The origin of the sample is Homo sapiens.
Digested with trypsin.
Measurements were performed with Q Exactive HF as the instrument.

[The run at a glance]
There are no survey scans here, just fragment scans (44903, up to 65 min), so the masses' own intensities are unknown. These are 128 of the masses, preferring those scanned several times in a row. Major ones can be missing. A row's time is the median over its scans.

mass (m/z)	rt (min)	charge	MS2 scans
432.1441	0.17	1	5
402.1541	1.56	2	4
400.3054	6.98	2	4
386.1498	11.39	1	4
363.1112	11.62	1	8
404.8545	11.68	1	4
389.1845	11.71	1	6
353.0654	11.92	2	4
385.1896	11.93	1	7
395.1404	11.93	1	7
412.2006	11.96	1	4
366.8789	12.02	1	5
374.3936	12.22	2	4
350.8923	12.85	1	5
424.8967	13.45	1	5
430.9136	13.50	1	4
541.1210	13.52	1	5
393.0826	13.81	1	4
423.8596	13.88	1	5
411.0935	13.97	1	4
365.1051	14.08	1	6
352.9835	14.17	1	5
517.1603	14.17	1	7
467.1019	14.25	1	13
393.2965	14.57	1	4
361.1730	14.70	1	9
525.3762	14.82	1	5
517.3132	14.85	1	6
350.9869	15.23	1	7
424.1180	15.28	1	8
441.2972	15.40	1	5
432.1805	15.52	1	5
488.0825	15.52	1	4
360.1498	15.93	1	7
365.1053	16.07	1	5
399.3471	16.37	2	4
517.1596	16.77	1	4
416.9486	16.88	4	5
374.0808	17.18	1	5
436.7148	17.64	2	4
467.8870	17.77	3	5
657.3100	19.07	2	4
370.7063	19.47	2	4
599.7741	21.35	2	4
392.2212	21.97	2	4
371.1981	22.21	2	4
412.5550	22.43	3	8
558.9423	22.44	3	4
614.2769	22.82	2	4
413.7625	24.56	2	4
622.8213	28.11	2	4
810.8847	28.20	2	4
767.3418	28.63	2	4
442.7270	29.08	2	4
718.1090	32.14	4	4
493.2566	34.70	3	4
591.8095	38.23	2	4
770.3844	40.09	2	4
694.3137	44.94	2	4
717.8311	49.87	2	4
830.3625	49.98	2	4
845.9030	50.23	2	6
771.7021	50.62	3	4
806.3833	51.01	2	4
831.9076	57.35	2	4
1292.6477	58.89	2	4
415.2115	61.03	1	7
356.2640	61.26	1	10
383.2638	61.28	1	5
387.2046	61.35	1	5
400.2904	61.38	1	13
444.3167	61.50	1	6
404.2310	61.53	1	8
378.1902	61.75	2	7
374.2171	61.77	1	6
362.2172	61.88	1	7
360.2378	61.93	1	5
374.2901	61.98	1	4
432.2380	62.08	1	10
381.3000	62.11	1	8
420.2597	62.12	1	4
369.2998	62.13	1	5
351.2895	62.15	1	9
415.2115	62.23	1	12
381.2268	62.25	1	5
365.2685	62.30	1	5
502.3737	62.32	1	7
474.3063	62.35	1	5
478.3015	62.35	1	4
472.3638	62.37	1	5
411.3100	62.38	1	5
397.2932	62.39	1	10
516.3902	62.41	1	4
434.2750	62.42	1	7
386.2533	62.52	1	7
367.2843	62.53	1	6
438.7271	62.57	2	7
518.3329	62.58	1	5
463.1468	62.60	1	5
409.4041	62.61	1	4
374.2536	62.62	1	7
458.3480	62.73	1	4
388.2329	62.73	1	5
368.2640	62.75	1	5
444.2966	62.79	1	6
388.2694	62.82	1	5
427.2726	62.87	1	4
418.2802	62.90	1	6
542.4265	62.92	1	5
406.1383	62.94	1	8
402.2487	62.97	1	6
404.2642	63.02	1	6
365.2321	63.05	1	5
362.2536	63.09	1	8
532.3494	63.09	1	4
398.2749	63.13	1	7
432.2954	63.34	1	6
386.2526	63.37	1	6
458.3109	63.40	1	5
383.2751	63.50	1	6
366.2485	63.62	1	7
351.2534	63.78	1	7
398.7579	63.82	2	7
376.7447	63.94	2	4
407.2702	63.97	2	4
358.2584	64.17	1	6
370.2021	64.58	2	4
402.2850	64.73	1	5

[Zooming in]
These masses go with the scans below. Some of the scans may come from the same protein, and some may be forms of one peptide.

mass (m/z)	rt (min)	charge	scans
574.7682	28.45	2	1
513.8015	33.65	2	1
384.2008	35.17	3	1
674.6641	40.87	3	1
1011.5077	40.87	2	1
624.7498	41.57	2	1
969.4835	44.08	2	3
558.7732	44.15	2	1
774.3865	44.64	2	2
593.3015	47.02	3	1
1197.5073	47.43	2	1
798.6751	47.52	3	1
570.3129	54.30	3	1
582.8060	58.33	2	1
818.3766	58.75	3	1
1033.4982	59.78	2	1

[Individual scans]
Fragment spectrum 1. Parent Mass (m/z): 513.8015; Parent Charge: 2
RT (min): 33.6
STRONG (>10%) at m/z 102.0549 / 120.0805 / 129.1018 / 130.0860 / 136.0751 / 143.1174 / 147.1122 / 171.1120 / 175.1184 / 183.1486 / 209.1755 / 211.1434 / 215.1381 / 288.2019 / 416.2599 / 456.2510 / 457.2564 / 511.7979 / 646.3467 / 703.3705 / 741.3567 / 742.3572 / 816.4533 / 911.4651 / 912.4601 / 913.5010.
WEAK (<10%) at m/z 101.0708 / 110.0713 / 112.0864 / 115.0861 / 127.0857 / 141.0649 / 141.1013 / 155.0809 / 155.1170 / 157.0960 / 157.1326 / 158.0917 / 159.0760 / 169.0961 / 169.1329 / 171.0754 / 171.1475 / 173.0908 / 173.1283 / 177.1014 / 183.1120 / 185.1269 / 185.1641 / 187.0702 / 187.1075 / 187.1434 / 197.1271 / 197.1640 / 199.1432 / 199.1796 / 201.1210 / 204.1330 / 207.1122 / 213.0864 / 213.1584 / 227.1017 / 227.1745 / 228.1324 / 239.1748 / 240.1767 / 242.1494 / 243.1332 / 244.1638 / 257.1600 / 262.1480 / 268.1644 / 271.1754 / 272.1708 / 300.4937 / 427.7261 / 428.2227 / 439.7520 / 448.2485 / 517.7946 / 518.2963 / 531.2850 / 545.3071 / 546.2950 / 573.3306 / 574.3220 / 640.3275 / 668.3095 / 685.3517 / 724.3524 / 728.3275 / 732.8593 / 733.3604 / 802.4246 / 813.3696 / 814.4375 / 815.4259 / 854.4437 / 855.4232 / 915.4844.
Shortlist:
1. LPIGTQ(+0.98)QIR | probable, 95%
Source protein: Collagen alpha-3(VI) chain (COL6A3, P12111)
Annotation: 703.37 y6+ | 183.15 a2+ | 816.45 y7+ | 457.26 y8++ | 175.12 y1+ | 211.14 b2+ | 143.12 int IG-CO | 171.11 int IG | 913.50 y8+ | 416.26 y3+ | 288.20 y2+ | 646.35 y5+ | 159.08 int GT | 158.09 y1-NH3+ | 268.16 int PIG | 448.25 y8-H2O++ | 545.31 y4+ | 101.07 Q immonium | 141.06 int GT-H2O | 112.09 R-NH3 immonium | 271.18 y2-NH3+ | 242.15 int QI

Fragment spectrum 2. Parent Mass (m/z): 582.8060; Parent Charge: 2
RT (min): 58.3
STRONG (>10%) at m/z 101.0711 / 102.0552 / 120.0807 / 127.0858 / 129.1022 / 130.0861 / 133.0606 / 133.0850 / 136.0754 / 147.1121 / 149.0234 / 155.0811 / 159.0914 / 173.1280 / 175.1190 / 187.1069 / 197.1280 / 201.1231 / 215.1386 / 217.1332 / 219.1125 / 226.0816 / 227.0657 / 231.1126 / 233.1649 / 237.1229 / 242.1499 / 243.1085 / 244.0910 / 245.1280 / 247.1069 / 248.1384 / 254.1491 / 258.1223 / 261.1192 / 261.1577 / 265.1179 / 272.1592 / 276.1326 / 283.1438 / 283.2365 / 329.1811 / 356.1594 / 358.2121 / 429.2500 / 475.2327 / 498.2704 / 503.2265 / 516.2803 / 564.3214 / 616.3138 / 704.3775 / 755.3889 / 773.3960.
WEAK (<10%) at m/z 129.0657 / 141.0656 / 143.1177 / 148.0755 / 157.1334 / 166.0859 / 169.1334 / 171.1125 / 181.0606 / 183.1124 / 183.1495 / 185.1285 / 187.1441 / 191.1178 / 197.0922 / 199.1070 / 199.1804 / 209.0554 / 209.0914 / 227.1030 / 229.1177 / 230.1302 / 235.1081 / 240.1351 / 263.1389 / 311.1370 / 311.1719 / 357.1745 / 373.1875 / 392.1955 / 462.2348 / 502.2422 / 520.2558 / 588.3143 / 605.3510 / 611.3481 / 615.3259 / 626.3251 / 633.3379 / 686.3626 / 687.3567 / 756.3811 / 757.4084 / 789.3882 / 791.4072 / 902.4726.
Shortlist:
1. QFPFLASIQN | secure, 99%
Source protein: Azurocidin (AZU1, P20160)
Annotation: 120.08 F immonium | 133.06 y1+ | 243.11 y2-H2O+ | 244.09 y2-NH3+ | 101.07 a1+ | 261.12 y2+ | 358.21 int PFL | 272.16 int LAS | 429.25 int PFLA | 248.14 a2+ | 503.23 b4-NH3+ | 356.16 b3-NH3+ | 773.40 b7-H2O+ | 616.31 b5-NH3+ | 329.18 int SIQ | 276.13 b2+ | 516.28 int PFLAS | 254.15 int LAS-H2O | 704.38 b6+ | 258.12 b2-H2O+ | 502.24 b4-H2O+ | 791.41 b7+ | 615.33 b5-H2O+ | 633.34 b5+ | 520.26 b4+ | 357.17 y3-NH3+ | 686.36 b6-H2O+ | 373.19 b3+ | 392.20 int FPF | 687.36 b6-NH3+ | 311.17 int SIQ-H2O

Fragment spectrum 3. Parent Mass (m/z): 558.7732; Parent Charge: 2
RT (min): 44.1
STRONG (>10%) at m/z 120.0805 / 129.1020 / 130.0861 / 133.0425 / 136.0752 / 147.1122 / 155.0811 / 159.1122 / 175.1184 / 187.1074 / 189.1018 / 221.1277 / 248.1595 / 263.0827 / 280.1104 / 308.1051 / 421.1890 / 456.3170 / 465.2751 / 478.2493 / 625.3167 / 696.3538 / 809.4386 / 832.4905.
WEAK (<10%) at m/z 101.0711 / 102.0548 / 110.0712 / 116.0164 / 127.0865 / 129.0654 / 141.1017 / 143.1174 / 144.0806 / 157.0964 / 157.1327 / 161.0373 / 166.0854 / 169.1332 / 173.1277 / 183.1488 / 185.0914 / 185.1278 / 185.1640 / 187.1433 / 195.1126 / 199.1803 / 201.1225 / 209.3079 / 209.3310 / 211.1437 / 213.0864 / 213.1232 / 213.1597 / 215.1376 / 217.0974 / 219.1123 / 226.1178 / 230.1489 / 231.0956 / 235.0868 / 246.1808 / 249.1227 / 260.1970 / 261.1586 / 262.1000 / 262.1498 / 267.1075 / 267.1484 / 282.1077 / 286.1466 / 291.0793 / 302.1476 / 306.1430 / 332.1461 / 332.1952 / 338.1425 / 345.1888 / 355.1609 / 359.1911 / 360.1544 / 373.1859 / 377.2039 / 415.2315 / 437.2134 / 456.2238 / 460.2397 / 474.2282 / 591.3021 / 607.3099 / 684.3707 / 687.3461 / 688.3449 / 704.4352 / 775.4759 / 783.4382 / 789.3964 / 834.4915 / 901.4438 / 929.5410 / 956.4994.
Shortlist:
1. C(+57.02)FLAFTQ(+0.98)TK | secure, 99%
Source protein: Tetranectin (CLEC3B, P05452)
Annotation: 280.11 a2+ | 120.08 F immonium | 308.11 b2+ | 696.35 y6+ | 147.11 y1+ | 809.44 y7+ | 129.10 y1-H2O+ | 133.04 a1+ | 248.16 y2+ | 625.32 y5+ | 478.25 y4+ | 130.09 y1-NH3+ | 421.19 b3+ | 221.13 int FT-CO | 249.12 int FT | 359.19 y3-H2O+ | 185.13 int LA | 230.15 y2-H2O+ | 377.20 y3+ | 157.13 int LA-CO | 956.50 y8+ | 219.11 int AF | 231.10 int TQ(+0.98) | 213.09 int TQ(+0.98)-H2O | 261.16 int FL | 332.20 int FLA | 607.31 y5-H2O+ | 332.15 int TQ(+0.98)T | 460.24 y4-H2O+

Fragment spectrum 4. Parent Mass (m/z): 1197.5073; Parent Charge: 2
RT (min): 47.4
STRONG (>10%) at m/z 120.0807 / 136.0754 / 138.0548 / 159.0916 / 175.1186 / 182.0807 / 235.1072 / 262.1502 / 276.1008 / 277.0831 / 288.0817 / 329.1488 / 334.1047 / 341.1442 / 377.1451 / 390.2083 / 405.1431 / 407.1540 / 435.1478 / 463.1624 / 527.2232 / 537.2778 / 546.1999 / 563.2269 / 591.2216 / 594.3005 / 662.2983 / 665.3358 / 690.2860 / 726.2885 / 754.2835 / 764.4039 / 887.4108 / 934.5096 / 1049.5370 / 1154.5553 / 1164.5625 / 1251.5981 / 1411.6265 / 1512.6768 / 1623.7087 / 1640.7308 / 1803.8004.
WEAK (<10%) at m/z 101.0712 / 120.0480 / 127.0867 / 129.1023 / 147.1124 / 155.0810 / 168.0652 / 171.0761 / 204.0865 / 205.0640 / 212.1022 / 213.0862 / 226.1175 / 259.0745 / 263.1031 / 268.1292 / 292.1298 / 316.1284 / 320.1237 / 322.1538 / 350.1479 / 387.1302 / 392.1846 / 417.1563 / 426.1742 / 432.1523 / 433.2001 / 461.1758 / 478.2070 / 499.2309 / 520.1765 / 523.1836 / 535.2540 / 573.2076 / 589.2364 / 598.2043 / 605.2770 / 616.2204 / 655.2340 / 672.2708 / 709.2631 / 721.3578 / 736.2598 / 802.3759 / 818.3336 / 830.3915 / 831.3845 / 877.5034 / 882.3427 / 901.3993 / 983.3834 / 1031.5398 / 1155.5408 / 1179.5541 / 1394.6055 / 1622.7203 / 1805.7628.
Shortlist:
1. AGM(+15.99)EWYQTC(+57.02)SN(+0.98)N(+0.98)GLVAGFQSR | secure, 99%
Source protein: Dermatopontin (DPT, Q07507)
Annotation: 665.34 y6+ | 934.51 y9+ | 594.30 y5+ | 1049.54 y10+ | 120.08 F immonium | 405.14 b4+ | 175.12 y1+ | 1512.68 y14+ | 136.08 Y immonium | 591.22 b5+ | 563.23 a5+ | 764.40 y7+ | 390.21 y3+ | 262.15 y2+ | 276.10 b3+ | 1411.63 y13+ | 1251.60 y12+ | 288.08 int N(+0.98)N(+0.98)G | 527.22 b5-CH4SO+ | 1164.56 y11+ | 754.28 b6+ | 690.29 b6-CH4SO+ | 277.08 int M(+15.99)E | 334.10 int GM(+15.99)E | 1803.80 y16+ | 537.28 y4+ | 1640.73 y15+ | 1623.71 y15-NH3+ | 341.14 b4-CH4SO+ | 463.16 int M(+15.99)EW | 159.09 W immonium | 726.29 a6+ | 377.15 a4+ | 292.13 int YQ | 882.34 b7+ | 387.13 b4-H2O+ | 316.13 int EW | 212.10 b3-CH4SO+ | 478.21 int WYQ | 205.06 int GM(+15.99) | 573.21 b5-H2O+ | 101.07 a2+ | 350.15 int WY | 322.15 int WY-CO | 1394.61 y13-NH3+ | 1622.72 y15-H2O+ | 259.07 int M(+15.99)E-H2O | 983.38 b8+

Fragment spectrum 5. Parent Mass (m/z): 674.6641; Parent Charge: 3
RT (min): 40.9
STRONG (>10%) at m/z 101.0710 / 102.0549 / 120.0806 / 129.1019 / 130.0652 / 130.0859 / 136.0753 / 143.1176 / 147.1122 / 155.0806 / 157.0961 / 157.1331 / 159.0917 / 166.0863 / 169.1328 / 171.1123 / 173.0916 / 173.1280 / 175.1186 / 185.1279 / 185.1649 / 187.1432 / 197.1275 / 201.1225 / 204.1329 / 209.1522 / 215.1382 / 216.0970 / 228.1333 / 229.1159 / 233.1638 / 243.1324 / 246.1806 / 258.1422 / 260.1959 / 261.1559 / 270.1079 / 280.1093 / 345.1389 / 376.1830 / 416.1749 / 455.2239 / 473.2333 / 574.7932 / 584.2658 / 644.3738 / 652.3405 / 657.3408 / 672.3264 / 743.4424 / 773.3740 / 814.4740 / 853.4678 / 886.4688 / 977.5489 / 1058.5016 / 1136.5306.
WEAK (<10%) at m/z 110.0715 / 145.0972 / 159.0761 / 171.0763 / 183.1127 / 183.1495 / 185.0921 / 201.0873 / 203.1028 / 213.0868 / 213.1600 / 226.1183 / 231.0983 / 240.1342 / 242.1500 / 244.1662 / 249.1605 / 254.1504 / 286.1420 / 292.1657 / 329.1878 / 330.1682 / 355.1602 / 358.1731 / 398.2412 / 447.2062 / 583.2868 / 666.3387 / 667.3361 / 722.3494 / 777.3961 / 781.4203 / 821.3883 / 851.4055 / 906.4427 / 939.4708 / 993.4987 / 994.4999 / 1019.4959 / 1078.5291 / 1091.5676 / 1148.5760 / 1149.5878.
Shortlist:
1. IAYKN(+0.98)WETEITAQPDGGK | probable, 95%
Source protein: Tetranectin (CLEC3B, P05452)
Annotation: 473.23 y5+ | 136.08 Y immonium | 129.10 y1-H2O+ | 147.11 y1+ | 102.05 E immonium | 185.13 b2+ | 773.37 y8+ | 261.16 y3+ | 157.13 a2+ | 130.09 y1-NH3+ | 159.09 W immonium | 672.33 y7+ | 584.27 y6-NH3+ | 101.07 Q immonium | 376.18 y4+ | 455.22 y5-H2O+ | 1136.53 b9+ | 886.47 y9+ | 204.13 y2+ | 270.11 int PDG | 358.17 y4-H2O+ | 906.44 b7+ | 777.40 b6+ | 583.29 y6-H2O+

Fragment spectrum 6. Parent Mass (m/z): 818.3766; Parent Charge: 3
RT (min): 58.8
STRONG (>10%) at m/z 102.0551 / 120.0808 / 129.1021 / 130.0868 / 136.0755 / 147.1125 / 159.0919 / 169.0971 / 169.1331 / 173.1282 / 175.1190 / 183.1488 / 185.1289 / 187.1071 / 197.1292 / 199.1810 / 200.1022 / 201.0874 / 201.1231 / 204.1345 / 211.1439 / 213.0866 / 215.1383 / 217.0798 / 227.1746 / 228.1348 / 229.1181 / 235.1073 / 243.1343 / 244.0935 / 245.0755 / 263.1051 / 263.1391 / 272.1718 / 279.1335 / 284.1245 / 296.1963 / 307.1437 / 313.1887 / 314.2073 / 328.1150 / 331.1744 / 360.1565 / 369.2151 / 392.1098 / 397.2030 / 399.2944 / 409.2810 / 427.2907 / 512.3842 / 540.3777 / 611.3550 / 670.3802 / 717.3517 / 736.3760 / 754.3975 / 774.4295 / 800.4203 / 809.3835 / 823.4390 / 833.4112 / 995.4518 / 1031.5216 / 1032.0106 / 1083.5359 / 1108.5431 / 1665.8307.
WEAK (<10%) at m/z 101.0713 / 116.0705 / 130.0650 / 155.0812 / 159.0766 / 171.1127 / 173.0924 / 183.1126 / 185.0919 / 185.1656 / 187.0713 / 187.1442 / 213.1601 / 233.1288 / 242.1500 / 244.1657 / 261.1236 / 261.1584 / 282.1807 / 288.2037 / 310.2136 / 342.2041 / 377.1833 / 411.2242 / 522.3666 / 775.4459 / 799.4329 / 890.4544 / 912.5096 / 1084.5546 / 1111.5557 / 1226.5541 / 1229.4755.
Shortlist:
1. DEM(+15.99)PADLPSLAADFVESKDVC(+57.02)K | favoured, 75%
Source protein: Albumin (ALB, P02768), if the peptide is right
Annotation: 120.08 F immonium | 129.10 y1-H2O+ | 147.11 y1+ | 245.08 b2+ | 833.41 y15++ | 102.06 E immonium | 1031.52 y19++ | 392.11 b3+ | 217.08 a2+ | 130.09 y1-NH3+ | 736.38 y6+ | 307.14 y2+ | 1665.83 y15+ | 328.12 b3-CH4SO+ | 261.12 y4++ | 1111.56 y9+ | 1226.55 y10+

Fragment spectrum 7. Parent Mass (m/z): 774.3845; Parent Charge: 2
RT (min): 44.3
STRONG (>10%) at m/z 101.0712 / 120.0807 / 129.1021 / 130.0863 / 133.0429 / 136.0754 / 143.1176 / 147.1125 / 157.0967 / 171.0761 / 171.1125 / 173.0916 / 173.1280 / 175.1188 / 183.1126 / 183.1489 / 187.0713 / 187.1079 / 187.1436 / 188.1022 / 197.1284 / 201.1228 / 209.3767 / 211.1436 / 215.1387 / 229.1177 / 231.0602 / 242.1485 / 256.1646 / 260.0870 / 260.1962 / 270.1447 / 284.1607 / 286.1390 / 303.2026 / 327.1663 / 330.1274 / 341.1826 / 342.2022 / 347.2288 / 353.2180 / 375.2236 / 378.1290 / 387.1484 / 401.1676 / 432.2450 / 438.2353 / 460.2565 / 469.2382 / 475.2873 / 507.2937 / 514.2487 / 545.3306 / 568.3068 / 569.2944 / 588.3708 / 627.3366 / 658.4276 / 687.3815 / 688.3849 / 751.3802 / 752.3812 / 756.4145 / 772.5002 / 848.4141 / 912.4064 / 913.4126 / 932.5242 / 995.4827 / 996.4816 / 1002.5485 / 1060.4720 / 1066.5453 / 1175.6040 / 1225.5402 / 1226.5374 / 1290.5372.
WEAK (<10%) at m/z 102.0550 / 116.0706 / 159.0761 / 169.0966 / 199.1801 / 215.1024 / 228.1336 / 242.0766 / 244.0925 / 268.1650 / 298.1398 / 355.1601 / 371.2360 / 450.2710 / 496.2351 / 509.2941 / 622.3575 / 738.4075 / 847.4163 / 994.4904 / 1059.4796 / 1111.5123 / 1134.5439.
Shortlist:
1. GDSIDQC(+57.02)ALIQSIK | probable, 90%
Source protein: Collagen alpha-3(VI) chain (COL6A3, P12111)
Annotation: 129.10 y1-H2O+ | 147.11 y1+ | 260.20 y2+ | 130.09 y1-NH3+ | 1175.60 y10+ | 260.09 b3+ | 475.29 y4+ | 932.52 y8+ | 101.07 Q immonium | 347.23 y3+ | 588.37 y5+ | 133.04 C(cam) immonium | 355.16 b4-H2O+ | 242.08 b3-H2O+

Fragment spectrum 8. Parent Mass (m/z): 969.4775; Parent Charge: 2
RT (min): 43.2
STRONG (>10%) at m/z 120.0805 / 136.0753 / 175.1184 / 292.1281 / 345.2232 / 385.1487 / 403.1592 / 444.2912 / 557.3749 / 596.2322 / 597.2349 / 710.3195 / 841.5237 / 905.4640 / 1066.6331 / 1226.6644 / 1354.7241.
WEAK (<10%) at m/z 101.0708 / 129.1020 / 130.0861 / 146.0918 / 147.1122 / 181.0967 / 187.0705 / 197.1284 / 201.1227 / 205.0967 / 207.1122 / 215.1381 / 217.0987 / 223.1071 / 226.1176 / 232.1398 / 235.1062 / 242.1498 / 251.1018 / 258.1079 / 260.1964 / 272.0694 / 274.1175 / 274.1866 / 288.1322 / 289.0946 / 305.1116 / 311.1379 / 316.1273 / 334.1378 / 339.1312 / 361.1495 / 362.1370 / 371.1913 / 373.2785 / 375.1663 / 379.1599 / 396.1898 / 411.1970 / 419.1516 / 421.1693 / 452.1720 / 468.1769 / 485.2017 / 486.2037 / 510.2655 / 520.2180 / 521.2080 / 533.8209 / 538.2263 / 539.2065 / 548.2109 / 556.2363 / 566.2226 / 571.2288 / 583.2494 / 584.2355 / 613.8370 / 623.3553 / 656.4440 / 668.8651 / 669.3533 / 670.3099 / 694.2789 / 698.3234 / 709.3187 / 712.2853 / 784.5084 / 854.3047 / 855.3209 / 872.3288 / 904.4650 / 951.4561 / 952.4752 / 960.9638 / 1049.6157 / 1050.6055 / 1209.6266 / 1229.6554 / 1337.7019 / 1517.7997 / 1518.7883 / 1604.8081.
Shortlist:
1. Q(+0.98)GFSYQC(+57.02)PQGQVIVAVR | secure, 99%
Source protein: Dermatopontin (DPT, Q07507)
Annotation: 1066.63 y10+ | 1226.66 y11+ | 345.22 y3+ | 120.08 F immonium | 175.12 y1+ | 444.29 y4+ | 841.52 y8+ | 1354.72 y12+ | 136.08 Y immonium | 557.37 y5+ | 403.16 b4-H2O+ | 292.13 int YQ | 274.19 y2+ | 656.44 y6+ | 187.07 b2+ | 1337.70 y12-NH3+ | 566.22 b5-H2O+ | 533.82 y10++ | 223.11 int SY-CO | 251.10 int SY | 101.07 Q immonium | 289.09 int QC(+57.02) | 379.16 int SYQ | 1049.62 y10-NH3+ | 1517.80 y13+ | 334.14 b3+ | 226.12 int PQ | 613.84 y11++ | 316.13 b3-H2O+ | 854.30 b7-H2O+ | 421.17 b4+ | 411.20 int PQGQ | 205.10 int GF | 584.24 b5+ | 510.27 int PQGQV | 217.10 int FS-H2O | 207.11 int FS-CO | 694.28 b6-H2O+ | 784.51 y7+ | 556.24 a5+ | 235.11 int FS | 712.29 b6+ | 669.35 y12-NH3++ | 960.96 precursor-NH3++ | 1604.81 y14+ | 872.33 b7+ | 1209.63 y11-NH3+ | 361.15 int SYQ-H2O

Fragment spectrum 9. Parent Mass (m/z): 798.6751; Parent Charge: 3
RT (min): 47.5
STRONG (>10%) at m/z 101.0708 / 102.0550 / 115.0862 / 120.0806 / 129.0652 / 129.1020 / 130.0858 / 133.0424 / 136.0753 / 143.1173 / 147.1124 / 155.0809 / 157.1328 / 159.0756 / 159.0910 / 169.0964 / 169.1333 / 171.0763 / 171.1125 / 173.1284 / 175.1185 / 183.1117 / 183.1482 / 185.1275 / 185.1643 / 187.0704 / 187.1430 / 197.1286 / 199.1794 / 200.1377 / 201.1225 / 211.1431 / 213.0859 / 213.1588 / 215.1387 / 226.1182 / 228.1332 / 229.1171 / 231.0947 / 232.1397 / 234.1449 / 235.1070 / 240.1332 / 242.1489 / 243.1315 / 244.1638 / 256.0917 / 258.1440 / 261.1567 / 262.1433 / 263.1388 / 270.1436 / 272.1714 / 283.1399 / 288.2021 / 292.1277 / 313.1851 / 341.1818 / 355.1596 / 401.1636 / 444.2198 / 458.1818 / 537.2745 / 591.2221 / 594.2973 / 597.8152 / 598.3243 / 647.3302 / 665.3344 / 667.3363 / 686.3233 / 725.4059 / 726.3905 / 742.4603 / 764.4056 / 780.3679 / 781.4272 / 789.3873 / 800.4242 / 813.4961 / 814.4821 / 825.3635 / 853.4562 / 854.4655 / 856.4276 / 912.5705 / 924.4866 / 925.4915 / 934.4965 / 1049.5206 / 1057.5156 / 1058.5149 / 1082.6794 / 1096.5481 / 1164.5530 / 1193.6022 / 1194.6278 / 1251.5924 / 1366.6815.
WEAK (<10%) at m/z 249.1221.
Same neutral mass as scan 4, at another charge and at about the same time. The peaks in common include that scan's y1+, y4+, y5+, y6+, y7+, y9+, y11+ and y12+.
Shortlist:
1. AGM(+15.99)EWYQTC(+57.02)SN(+0.98)N(+0.98)GLVAGFQSR | favoured, 75%
2. AGMEW(+15.99)YQTC(+57.02)SN(+0.98)N(+0.98)GLVAGFQSR | outside chance, 20%
The fragments leave the site open.
Source protein: Dermatopontin (DPT, Q07507)
Annotation for the first candidate: 665.33 y6+ | 136.08 Y immonium | 120.08 F immonium | 175.12 y1+ | 594.30 y5+ | 764.41 y7+ | 401.16 int N(+0.98)N(+0.98)GL | 101.07 a2+ | 228.13 int VAG | 159.09 W immonium | 102.06 E immonium | 934.50 y9+ | 647.33 y6-H2O+ | 591.22 b5+ | 133.04 C(cam) immonium | 1251.59 y12+ | 537.27 y4+ | 129.07 b2+ | 1164.55 y11+

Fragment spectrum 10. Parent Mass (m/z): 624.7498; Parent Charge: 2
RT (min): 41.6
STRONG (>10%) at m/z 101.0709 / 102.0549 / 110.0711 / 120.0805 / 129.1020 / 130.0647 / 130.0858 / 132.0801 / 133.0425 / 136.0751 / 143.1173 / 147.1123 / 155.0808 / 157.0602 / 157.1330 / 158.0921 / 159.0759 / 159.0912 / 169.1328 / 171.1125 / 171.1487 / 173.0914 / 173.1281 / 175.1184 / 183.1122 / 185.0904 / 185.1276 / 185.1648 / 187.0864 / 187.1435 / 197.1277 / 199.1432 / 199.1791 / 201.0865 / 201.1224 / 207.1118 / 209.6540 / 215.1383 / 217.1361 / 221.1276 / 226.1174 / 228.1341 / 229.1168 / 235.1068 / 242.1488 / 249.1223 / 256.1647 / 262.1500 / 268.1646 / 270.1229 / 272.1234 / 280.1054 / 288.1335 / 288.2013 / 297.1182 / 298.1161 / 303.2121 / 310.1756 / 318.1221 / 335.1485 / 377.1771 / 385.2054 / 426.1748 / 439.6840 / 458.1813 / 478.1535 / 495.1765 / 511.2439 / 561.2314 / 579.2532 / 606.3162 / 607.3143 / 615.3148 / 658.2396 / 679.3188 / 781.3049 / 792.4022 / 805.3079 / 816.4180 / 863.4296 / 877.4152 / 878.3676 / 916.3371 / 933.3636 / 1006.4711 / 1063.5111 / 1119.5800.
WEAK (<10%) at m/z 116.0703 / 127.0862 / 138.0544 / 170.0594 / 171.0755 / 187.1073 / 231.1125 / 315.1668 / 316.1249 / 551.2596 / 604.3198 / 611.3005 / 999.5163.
Shortlist:
1. EWQFYC(+57.02)C(+57.02)R | probable, 95%
Source protein: Dermatopontin (DPT, Q07507)
Annotation: 805.31 y5+ | 658.24 y4+ | 120.08 F immonium | 136.08 Y immonium | 175.12 y1+ | 101.07 Q immonium | 298.12 b2-H2O+ | 933.36 y6+ | 495.18 y3+ | 288.13 a2+ | 426.17 b3-H2O+ | 916.34 y6-NH3+ | 159.09 W immonium | 102.05 a1+ | 335.15 y2+ | 158.09 y1-NH3+ | 478.15 y3-NH3+ | 318.12 y2-NH3+ | 133.04 C(cam) immonium | 316.12 b2+

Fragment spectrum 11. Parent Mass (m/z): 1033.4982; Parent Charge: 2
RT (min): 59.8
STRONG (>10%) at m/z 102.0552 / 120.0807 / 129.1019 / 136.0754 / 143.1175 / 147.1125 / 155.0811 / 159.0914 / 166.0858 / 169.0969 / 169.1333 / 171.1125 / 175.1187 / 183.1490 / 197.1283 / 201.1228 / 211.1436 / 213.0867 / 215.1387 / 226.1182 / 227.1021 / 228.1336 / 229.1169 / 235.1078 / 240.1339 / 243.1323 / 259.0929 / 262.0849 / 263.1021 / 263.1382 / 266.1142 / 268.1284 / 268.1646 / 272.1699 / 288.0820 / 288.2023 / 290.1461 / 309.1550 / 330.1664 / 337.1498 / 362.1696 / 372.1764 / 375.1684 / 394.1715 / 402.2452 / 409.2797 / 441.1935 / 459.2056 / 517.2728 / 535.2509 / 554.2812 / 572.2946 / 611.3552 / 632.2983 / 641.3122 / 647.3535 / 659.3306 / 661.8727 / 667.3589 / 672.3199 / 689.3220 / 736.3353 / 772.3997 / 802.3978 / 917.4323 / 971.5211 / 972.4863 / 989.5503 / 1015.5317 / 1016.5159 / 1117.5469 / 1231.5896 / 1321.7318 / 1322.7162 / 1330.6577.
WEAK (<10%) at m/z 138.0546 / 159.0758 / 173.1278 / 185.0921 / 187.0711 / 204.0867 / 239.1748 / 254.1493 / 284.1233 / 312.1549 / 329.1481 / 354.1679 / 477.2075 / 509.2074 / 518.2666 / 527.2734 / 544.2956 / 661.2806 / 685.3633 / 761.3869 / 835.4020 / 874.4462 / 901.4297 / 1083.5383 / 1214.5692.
Shortlist:
1. DFVM(+15.99)NLVNSLDIGN(+0.98)DNIR | secure, 98%
Source protein: Collagen alpha-3(VI) chain (COL6A3, P12111)
Annotation: 120.08 F immonium | 175.12 y1+ | 689.32 y6+ | 517.27 y4+ | 1231.59 y11+ | 802.40 y7+ | 1330.66 y12+ | 263.10 b2+ | 235.11 a2+ | 917.43 y8+ | 736.34 b6+ | 632.30 y5+ | 288.20 y2+ | 362.17 b3+ | 402.25 y3+ | 375.17 int M(+15.99)NL | 288.08 int GN(+0.98)D | 1117.55 y10+ | 509.21 b4+ | 1214.57 y11-NH3+ | 835.40 b7+

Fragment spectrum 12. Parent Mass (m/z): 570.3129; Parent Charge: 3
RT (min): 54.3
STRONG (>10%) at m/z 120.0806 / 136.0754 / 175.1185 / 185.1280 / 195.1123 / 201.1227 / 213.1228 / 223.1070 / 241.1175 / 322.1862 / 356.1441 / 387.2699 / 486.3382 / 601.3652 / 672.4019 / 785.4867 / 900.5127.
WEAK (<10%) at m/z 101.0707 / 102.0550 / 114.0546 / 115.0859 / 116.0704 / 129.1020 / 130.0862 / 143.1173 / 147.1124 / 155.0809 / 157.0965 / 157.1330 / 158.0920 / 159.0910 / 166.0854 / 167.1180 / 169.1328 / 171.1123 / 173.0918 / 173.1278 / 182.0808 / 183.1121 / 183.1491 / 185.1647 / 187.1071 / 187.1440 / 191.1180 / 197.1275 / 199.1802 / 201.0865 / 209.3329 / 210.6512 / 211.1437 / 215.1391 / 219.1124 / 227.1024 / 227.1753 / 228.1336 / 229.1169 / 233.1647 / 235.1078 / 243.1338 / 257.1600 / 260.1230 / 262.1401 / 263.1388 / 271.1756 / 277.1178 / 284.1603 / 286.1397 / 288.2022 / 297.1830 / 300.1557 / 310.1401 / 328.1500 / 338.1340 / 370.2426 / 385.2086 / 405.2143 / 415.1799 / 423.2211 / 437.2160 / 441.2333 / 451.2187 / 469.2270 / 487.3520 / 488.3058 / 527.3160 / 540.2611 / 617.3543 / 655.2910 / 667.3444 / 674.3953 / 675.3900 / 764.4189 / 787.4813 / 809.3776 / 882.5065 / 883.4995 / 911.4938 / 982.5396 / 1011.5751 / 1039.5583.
Shortlist: no confident match

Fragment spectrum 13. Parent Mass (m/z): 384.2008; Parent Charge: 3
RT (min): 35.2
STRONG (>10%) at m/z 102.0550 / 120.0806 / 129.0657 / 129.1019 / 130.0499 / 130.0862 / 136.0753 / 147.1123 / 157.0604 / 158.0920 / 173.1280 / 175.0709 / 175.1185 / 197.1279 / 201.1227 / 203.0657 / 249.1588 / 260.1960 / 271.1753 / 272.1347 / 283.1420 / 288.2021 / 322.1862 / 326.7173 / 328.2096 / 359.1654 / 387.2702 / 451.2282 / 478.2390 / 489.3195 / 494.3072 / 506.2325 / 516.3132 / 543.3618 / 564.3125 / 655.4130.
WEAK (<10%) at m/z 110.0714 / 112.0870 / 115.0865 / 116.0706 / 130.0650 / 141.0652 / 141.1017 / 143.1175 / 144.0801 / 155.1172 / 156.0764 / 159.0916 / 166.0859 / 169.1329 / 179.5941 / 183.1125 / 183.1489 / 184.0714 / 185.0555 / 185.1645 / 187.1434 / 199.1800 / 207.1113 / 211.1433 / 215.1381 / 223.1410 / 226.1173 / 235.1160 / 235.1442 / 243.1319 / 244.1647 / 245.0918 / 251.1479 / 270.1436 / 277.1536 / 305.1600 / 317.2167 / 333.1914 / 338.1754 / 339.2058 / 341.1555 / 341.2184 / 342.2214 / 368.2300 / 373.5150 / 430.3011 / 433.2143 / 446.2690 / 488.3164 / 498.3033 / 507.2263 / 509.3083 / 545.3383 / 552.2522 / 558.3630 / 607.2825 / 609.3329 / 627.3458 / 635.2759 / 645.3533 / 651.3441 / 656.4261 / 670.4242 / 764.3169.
Shortlist:
1. RDSFQ(+0.98)EVLR | secure, 99%
Source protein: Collagen alpha-3(VI) chain (COL6A3, P12111)
Annotation: 120.08 F immonium | 175.12 y1+ | 102.06 E immonium | 359.17 b3+ | 288.20 y2+ | 272.13 b2+ | 516.31 y4+ | 387.27 y3+ | 506.23 b4+ | 158.09 y1-NH3+ | 271.18 y2-NH3+ | 478.24 a4+ | 635.28 b5+ | 627.35 y5-H2O+ | 645.35 y5+ | 341.16 b3-H2O+ | 498.30 y4-H2O+ | 112.09 R-NH3 immonium | 764.32 b6+ | 607.28 a5+

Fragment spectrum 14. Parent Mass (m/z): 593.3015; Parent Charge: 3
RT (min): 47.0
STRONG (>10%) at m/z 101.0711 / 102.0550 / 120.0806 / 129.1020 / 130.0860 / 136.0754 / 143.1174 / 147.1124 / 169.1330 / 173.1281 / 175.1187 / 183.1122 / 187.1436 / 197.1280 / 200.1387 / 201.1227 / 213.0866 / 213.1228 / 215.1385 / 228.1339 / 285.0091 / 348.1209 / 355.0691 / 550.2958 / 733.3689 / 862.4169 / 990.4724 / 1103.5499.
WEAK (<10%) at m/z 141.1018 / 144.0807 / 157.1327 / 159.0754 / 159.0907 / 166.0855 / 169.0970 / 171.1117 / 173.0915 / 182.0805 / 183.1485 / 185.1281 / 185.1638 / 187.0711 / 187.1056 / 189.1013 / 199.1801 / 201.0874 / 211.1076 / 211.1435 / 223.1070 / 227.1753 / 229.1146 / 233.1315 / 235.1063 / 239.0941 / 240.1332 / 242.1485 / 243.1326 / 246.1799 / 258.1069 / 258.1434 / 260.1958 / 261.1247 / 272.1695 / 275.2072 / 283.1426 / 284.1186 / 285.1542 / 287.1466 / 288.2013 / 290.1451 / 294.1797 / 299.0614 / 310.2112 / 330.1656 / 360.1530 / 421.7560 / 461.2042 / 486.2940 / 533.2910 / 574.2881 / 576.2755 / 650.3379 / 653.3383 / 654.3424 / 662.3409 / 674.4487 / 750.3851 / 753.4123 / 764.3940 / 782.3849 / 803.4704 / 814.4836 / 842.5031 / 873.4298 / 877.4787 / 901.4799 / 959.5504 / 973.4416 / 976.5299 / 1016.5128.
Shortlist:
1. TLAEM(+15.99)LLQEAEEEKK | secure, 99%
Source protein: Olfactomedin-like protein 1 (OLFML1, Q6UWY5)
Annotation: 187.14 a2+ | 129.10 y1-H2O+ | 215.14 b2+ | 147.11 y1+ | 101.07 Q immonium | 348.12 int AEM(+15.99) | 990.47 y8+ | 102.06 E immonium | 862.42 y7+ | 130.09 y1-NH3+ | 1103.55 y9+ | 197.13 b2-H2O+ | 733.37 y6+ | 973.44 y8-NH3+ | 461.20 int LAEM(+15.99) | 275.21 y2+ | 750.39 y13-CH4SO++ | 782.38 y13++ | 662.34 y5+ | 258.14 y4-H2O++ | 533.29 y4+

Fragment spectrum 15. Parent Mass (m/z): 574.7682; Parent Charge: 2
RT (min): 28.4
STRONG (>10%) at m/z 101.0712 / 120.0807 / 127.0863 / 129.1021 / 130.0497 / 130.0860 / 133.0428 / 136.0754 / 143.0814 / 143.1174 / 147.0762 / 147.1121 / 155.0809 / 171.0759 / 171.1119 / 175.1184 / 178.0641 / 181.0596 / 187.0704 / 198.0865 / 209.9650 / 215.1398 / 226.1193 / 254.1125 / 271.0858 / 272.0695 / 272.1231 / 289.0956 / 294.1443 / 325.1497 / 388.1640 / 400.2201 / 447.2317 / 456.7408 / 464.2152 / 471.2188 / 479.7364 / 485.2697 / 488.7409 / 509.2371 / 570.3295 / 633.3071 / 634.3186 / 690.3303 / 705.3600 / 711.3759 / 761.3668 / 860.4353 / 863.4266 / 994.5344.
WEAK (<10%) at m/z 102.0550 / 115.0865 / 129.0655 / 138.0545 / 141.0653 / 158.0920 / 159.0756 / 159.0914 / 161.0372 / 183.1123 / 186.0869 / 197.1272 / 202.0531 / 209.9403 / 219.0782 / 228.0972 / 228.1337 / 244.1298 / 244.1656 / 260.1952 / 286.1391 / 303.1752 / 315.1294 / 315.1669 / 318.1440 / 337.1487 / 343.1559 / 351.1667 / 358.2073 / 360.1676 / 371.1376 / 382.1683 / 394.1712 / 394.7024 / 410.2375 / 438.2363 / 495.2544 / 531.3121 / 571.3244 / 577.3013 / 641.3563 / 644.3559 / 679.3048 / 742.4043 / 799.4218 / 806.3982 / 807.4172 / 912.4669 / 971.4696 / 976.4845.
Shortlist:
1. C(+57.02)QVAGWGSQR | secure, 99%
Source protein: Azurocidin (AZU1, P20160)
Annotation: 761.37 y7+ | 289.10 b2+ | 860.44 y8+ | 690.33 y6+ | 175.12 y1+ | 133.04 a1+ | 388.16 b3+ | 101.07 Q immonium | 447.23 y4+ | 272.07 b2-NH3+ | 633.31 y5+ | 271.09 b2-H2O+ | 371.14 b3-NH3+ | 971.47 y9-NH3+ | 360.17 a3+ | 159.09 W immonium | 228.13 int VAG | 158.09 y1-NH3+ | 303.18 y2+

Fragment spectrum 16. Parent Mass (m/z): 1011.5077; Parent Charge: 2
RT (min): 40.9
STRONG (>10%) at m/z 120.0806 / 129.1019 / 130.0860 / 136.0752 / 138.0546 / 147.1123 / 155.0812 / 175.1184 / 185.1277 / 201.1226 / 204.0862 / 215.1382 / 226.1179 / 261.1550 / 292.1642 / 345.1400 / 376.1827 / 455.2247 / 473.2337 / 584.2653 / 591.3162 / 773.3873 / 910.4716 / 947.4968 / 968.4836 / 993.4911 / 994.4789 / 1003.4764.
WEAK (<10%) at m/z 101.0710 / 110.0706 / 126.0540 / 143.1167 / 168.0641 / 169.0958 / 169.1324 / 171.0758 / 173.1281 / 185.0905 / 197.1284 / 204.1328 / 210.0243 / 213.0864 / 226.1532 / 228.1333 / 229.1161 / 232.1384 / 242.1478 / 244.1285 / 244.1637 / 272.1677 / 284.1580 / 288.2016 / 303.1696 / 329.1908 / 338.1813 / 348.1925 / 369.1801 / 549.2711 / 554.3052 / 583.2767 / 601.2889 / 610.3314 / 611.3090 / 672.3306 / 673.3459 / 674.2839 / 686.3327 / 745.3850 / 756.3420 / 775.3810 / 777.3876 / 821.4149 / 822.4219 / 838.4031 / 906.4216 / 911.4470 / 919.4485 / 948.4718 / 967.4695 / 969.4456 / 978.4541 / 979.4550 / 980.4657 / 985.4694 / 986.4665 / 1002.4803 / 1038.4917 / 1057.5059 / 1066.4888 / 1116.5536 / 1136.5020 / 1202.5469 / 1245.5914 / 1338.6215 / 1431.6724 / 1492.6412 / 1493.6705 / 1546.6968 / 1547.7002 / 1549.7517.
Same neutral mass as scan 5, in a different charge state and at about the same time. Shared peaks include scan 5's b7+, y1+, y2+, y3+, y4+, y5+, y7+ and y8+.
Shortlist:
1. IAYKN(+0.98)WETEITAQPDGGK | probable, 90%
Source protein: Tetranectin (CLEC3B, P05452)
Annotation: 473.23 y5+ | 129.10 y1-H2O+ | 136.08 Y immonium | 261.16 y3+ | 773.39 y8+ | 147.11 y1+ | 455.22 y5-H2O+ | 584.27 y6-NH3+ | 591.32 b5+ | 376.18 y4+ | 185.13 b2+ | 130.09 y1-NH3+ | 1547.70 y14+ isotope | 1116.55 y11+ | 672.33 y7+ | 204.13 y2+ | 1546.70 y14+ | 1002.48 precursor-H2O++ | 1245.59 y12+ | 101.07 Q immonium | 777.39 b6+ | 348.19 b3+ | 1549.75 b13+ | 1431.67 y13+ | 775.38 b13++ | 906.42 b7+ | 583.28 y6-H2O+ | 244.13 y3-NH3+ | 756.34 y8-NH3+ | 601.29 y6+

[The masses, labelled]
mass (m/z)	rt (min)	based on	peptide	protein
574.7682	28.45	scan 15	C(+57.02)QVAGWGSQR	AZU1
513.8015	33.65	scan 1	LPIGTQ(+0.98)QIR	COL6A3
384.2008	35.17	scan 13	RDSFQ(+0.98)EVLR	COL6A3
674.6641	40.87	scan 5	IAYKN(+0.98)WETEITAQPDGGK	CLEC3B
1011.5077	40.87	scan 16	IAYKN(+0.98)WETEITAQPDGGK	CLEC3B
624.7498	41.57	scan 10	EWQFYC(+57.02)C(+57.02)R	DPT
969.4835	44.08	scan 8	Q(+0.98)GFSYQC(+57.02)PQGQVIVAVR	DPT
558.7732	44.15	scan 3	C(+57.02)FLAFTQ(+0.98)TK	CLEC3B
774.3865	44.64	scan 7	GDSIDQC(+57.02)ALIQSIK	COL6A3
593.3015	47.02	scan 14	TLAEM(+15.99)LLQEAEEEKK	OLFML1
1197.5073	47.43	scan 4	AGM(+15.99)EWYQTC(+57.02)SN(+0.98)N(+0.98)GLVAGFQSR	DPT
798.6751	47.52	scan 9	AGM(+15.99)EWYQTC(+57.02)SN(+0.98)N(+0.98)GLVAGFQSR (site uncertain)	DPT
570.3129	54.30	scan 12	not assigned	-
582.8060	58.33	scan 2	QFPFLASIQN	AZU1
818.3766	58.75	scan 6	DEM(+15.99)PADLPSLAADFVESKDVC(+57.02)K (uncertain)	ALB, if the peptide is right
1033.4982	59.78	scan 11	DFVM(+15.99)NLVNSLDIGN(+0.98)DNIR	COL6A3

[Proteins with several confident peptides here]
- Scans 1, 7, 11 and 13: 4 peptides of Collagen alpha-3(VI) chain (COL6A3, P12111). These scans cover residues 272-280, 660-677, 1652-1660 and 2371-2384 of its 3177 residues.
- Scans 2 and 15: 2 peptides of Azurocidin (AZU1, P20160). These scans cover residues 37-46 and 149-158 of its 251 residues.
- Scans 3, 5 and 16: 2 peptides of Tetranectin (CLEC3B, P05452). These scans cover residues 81-89 and 152-169 of its 202 residues.
- Scans 4, 8, 9 and 10: 3 peptides of Dermatopontin (DPT, Q07507). These scans cover residues 44-60, 98-118 and 127-134 of its 201 residues.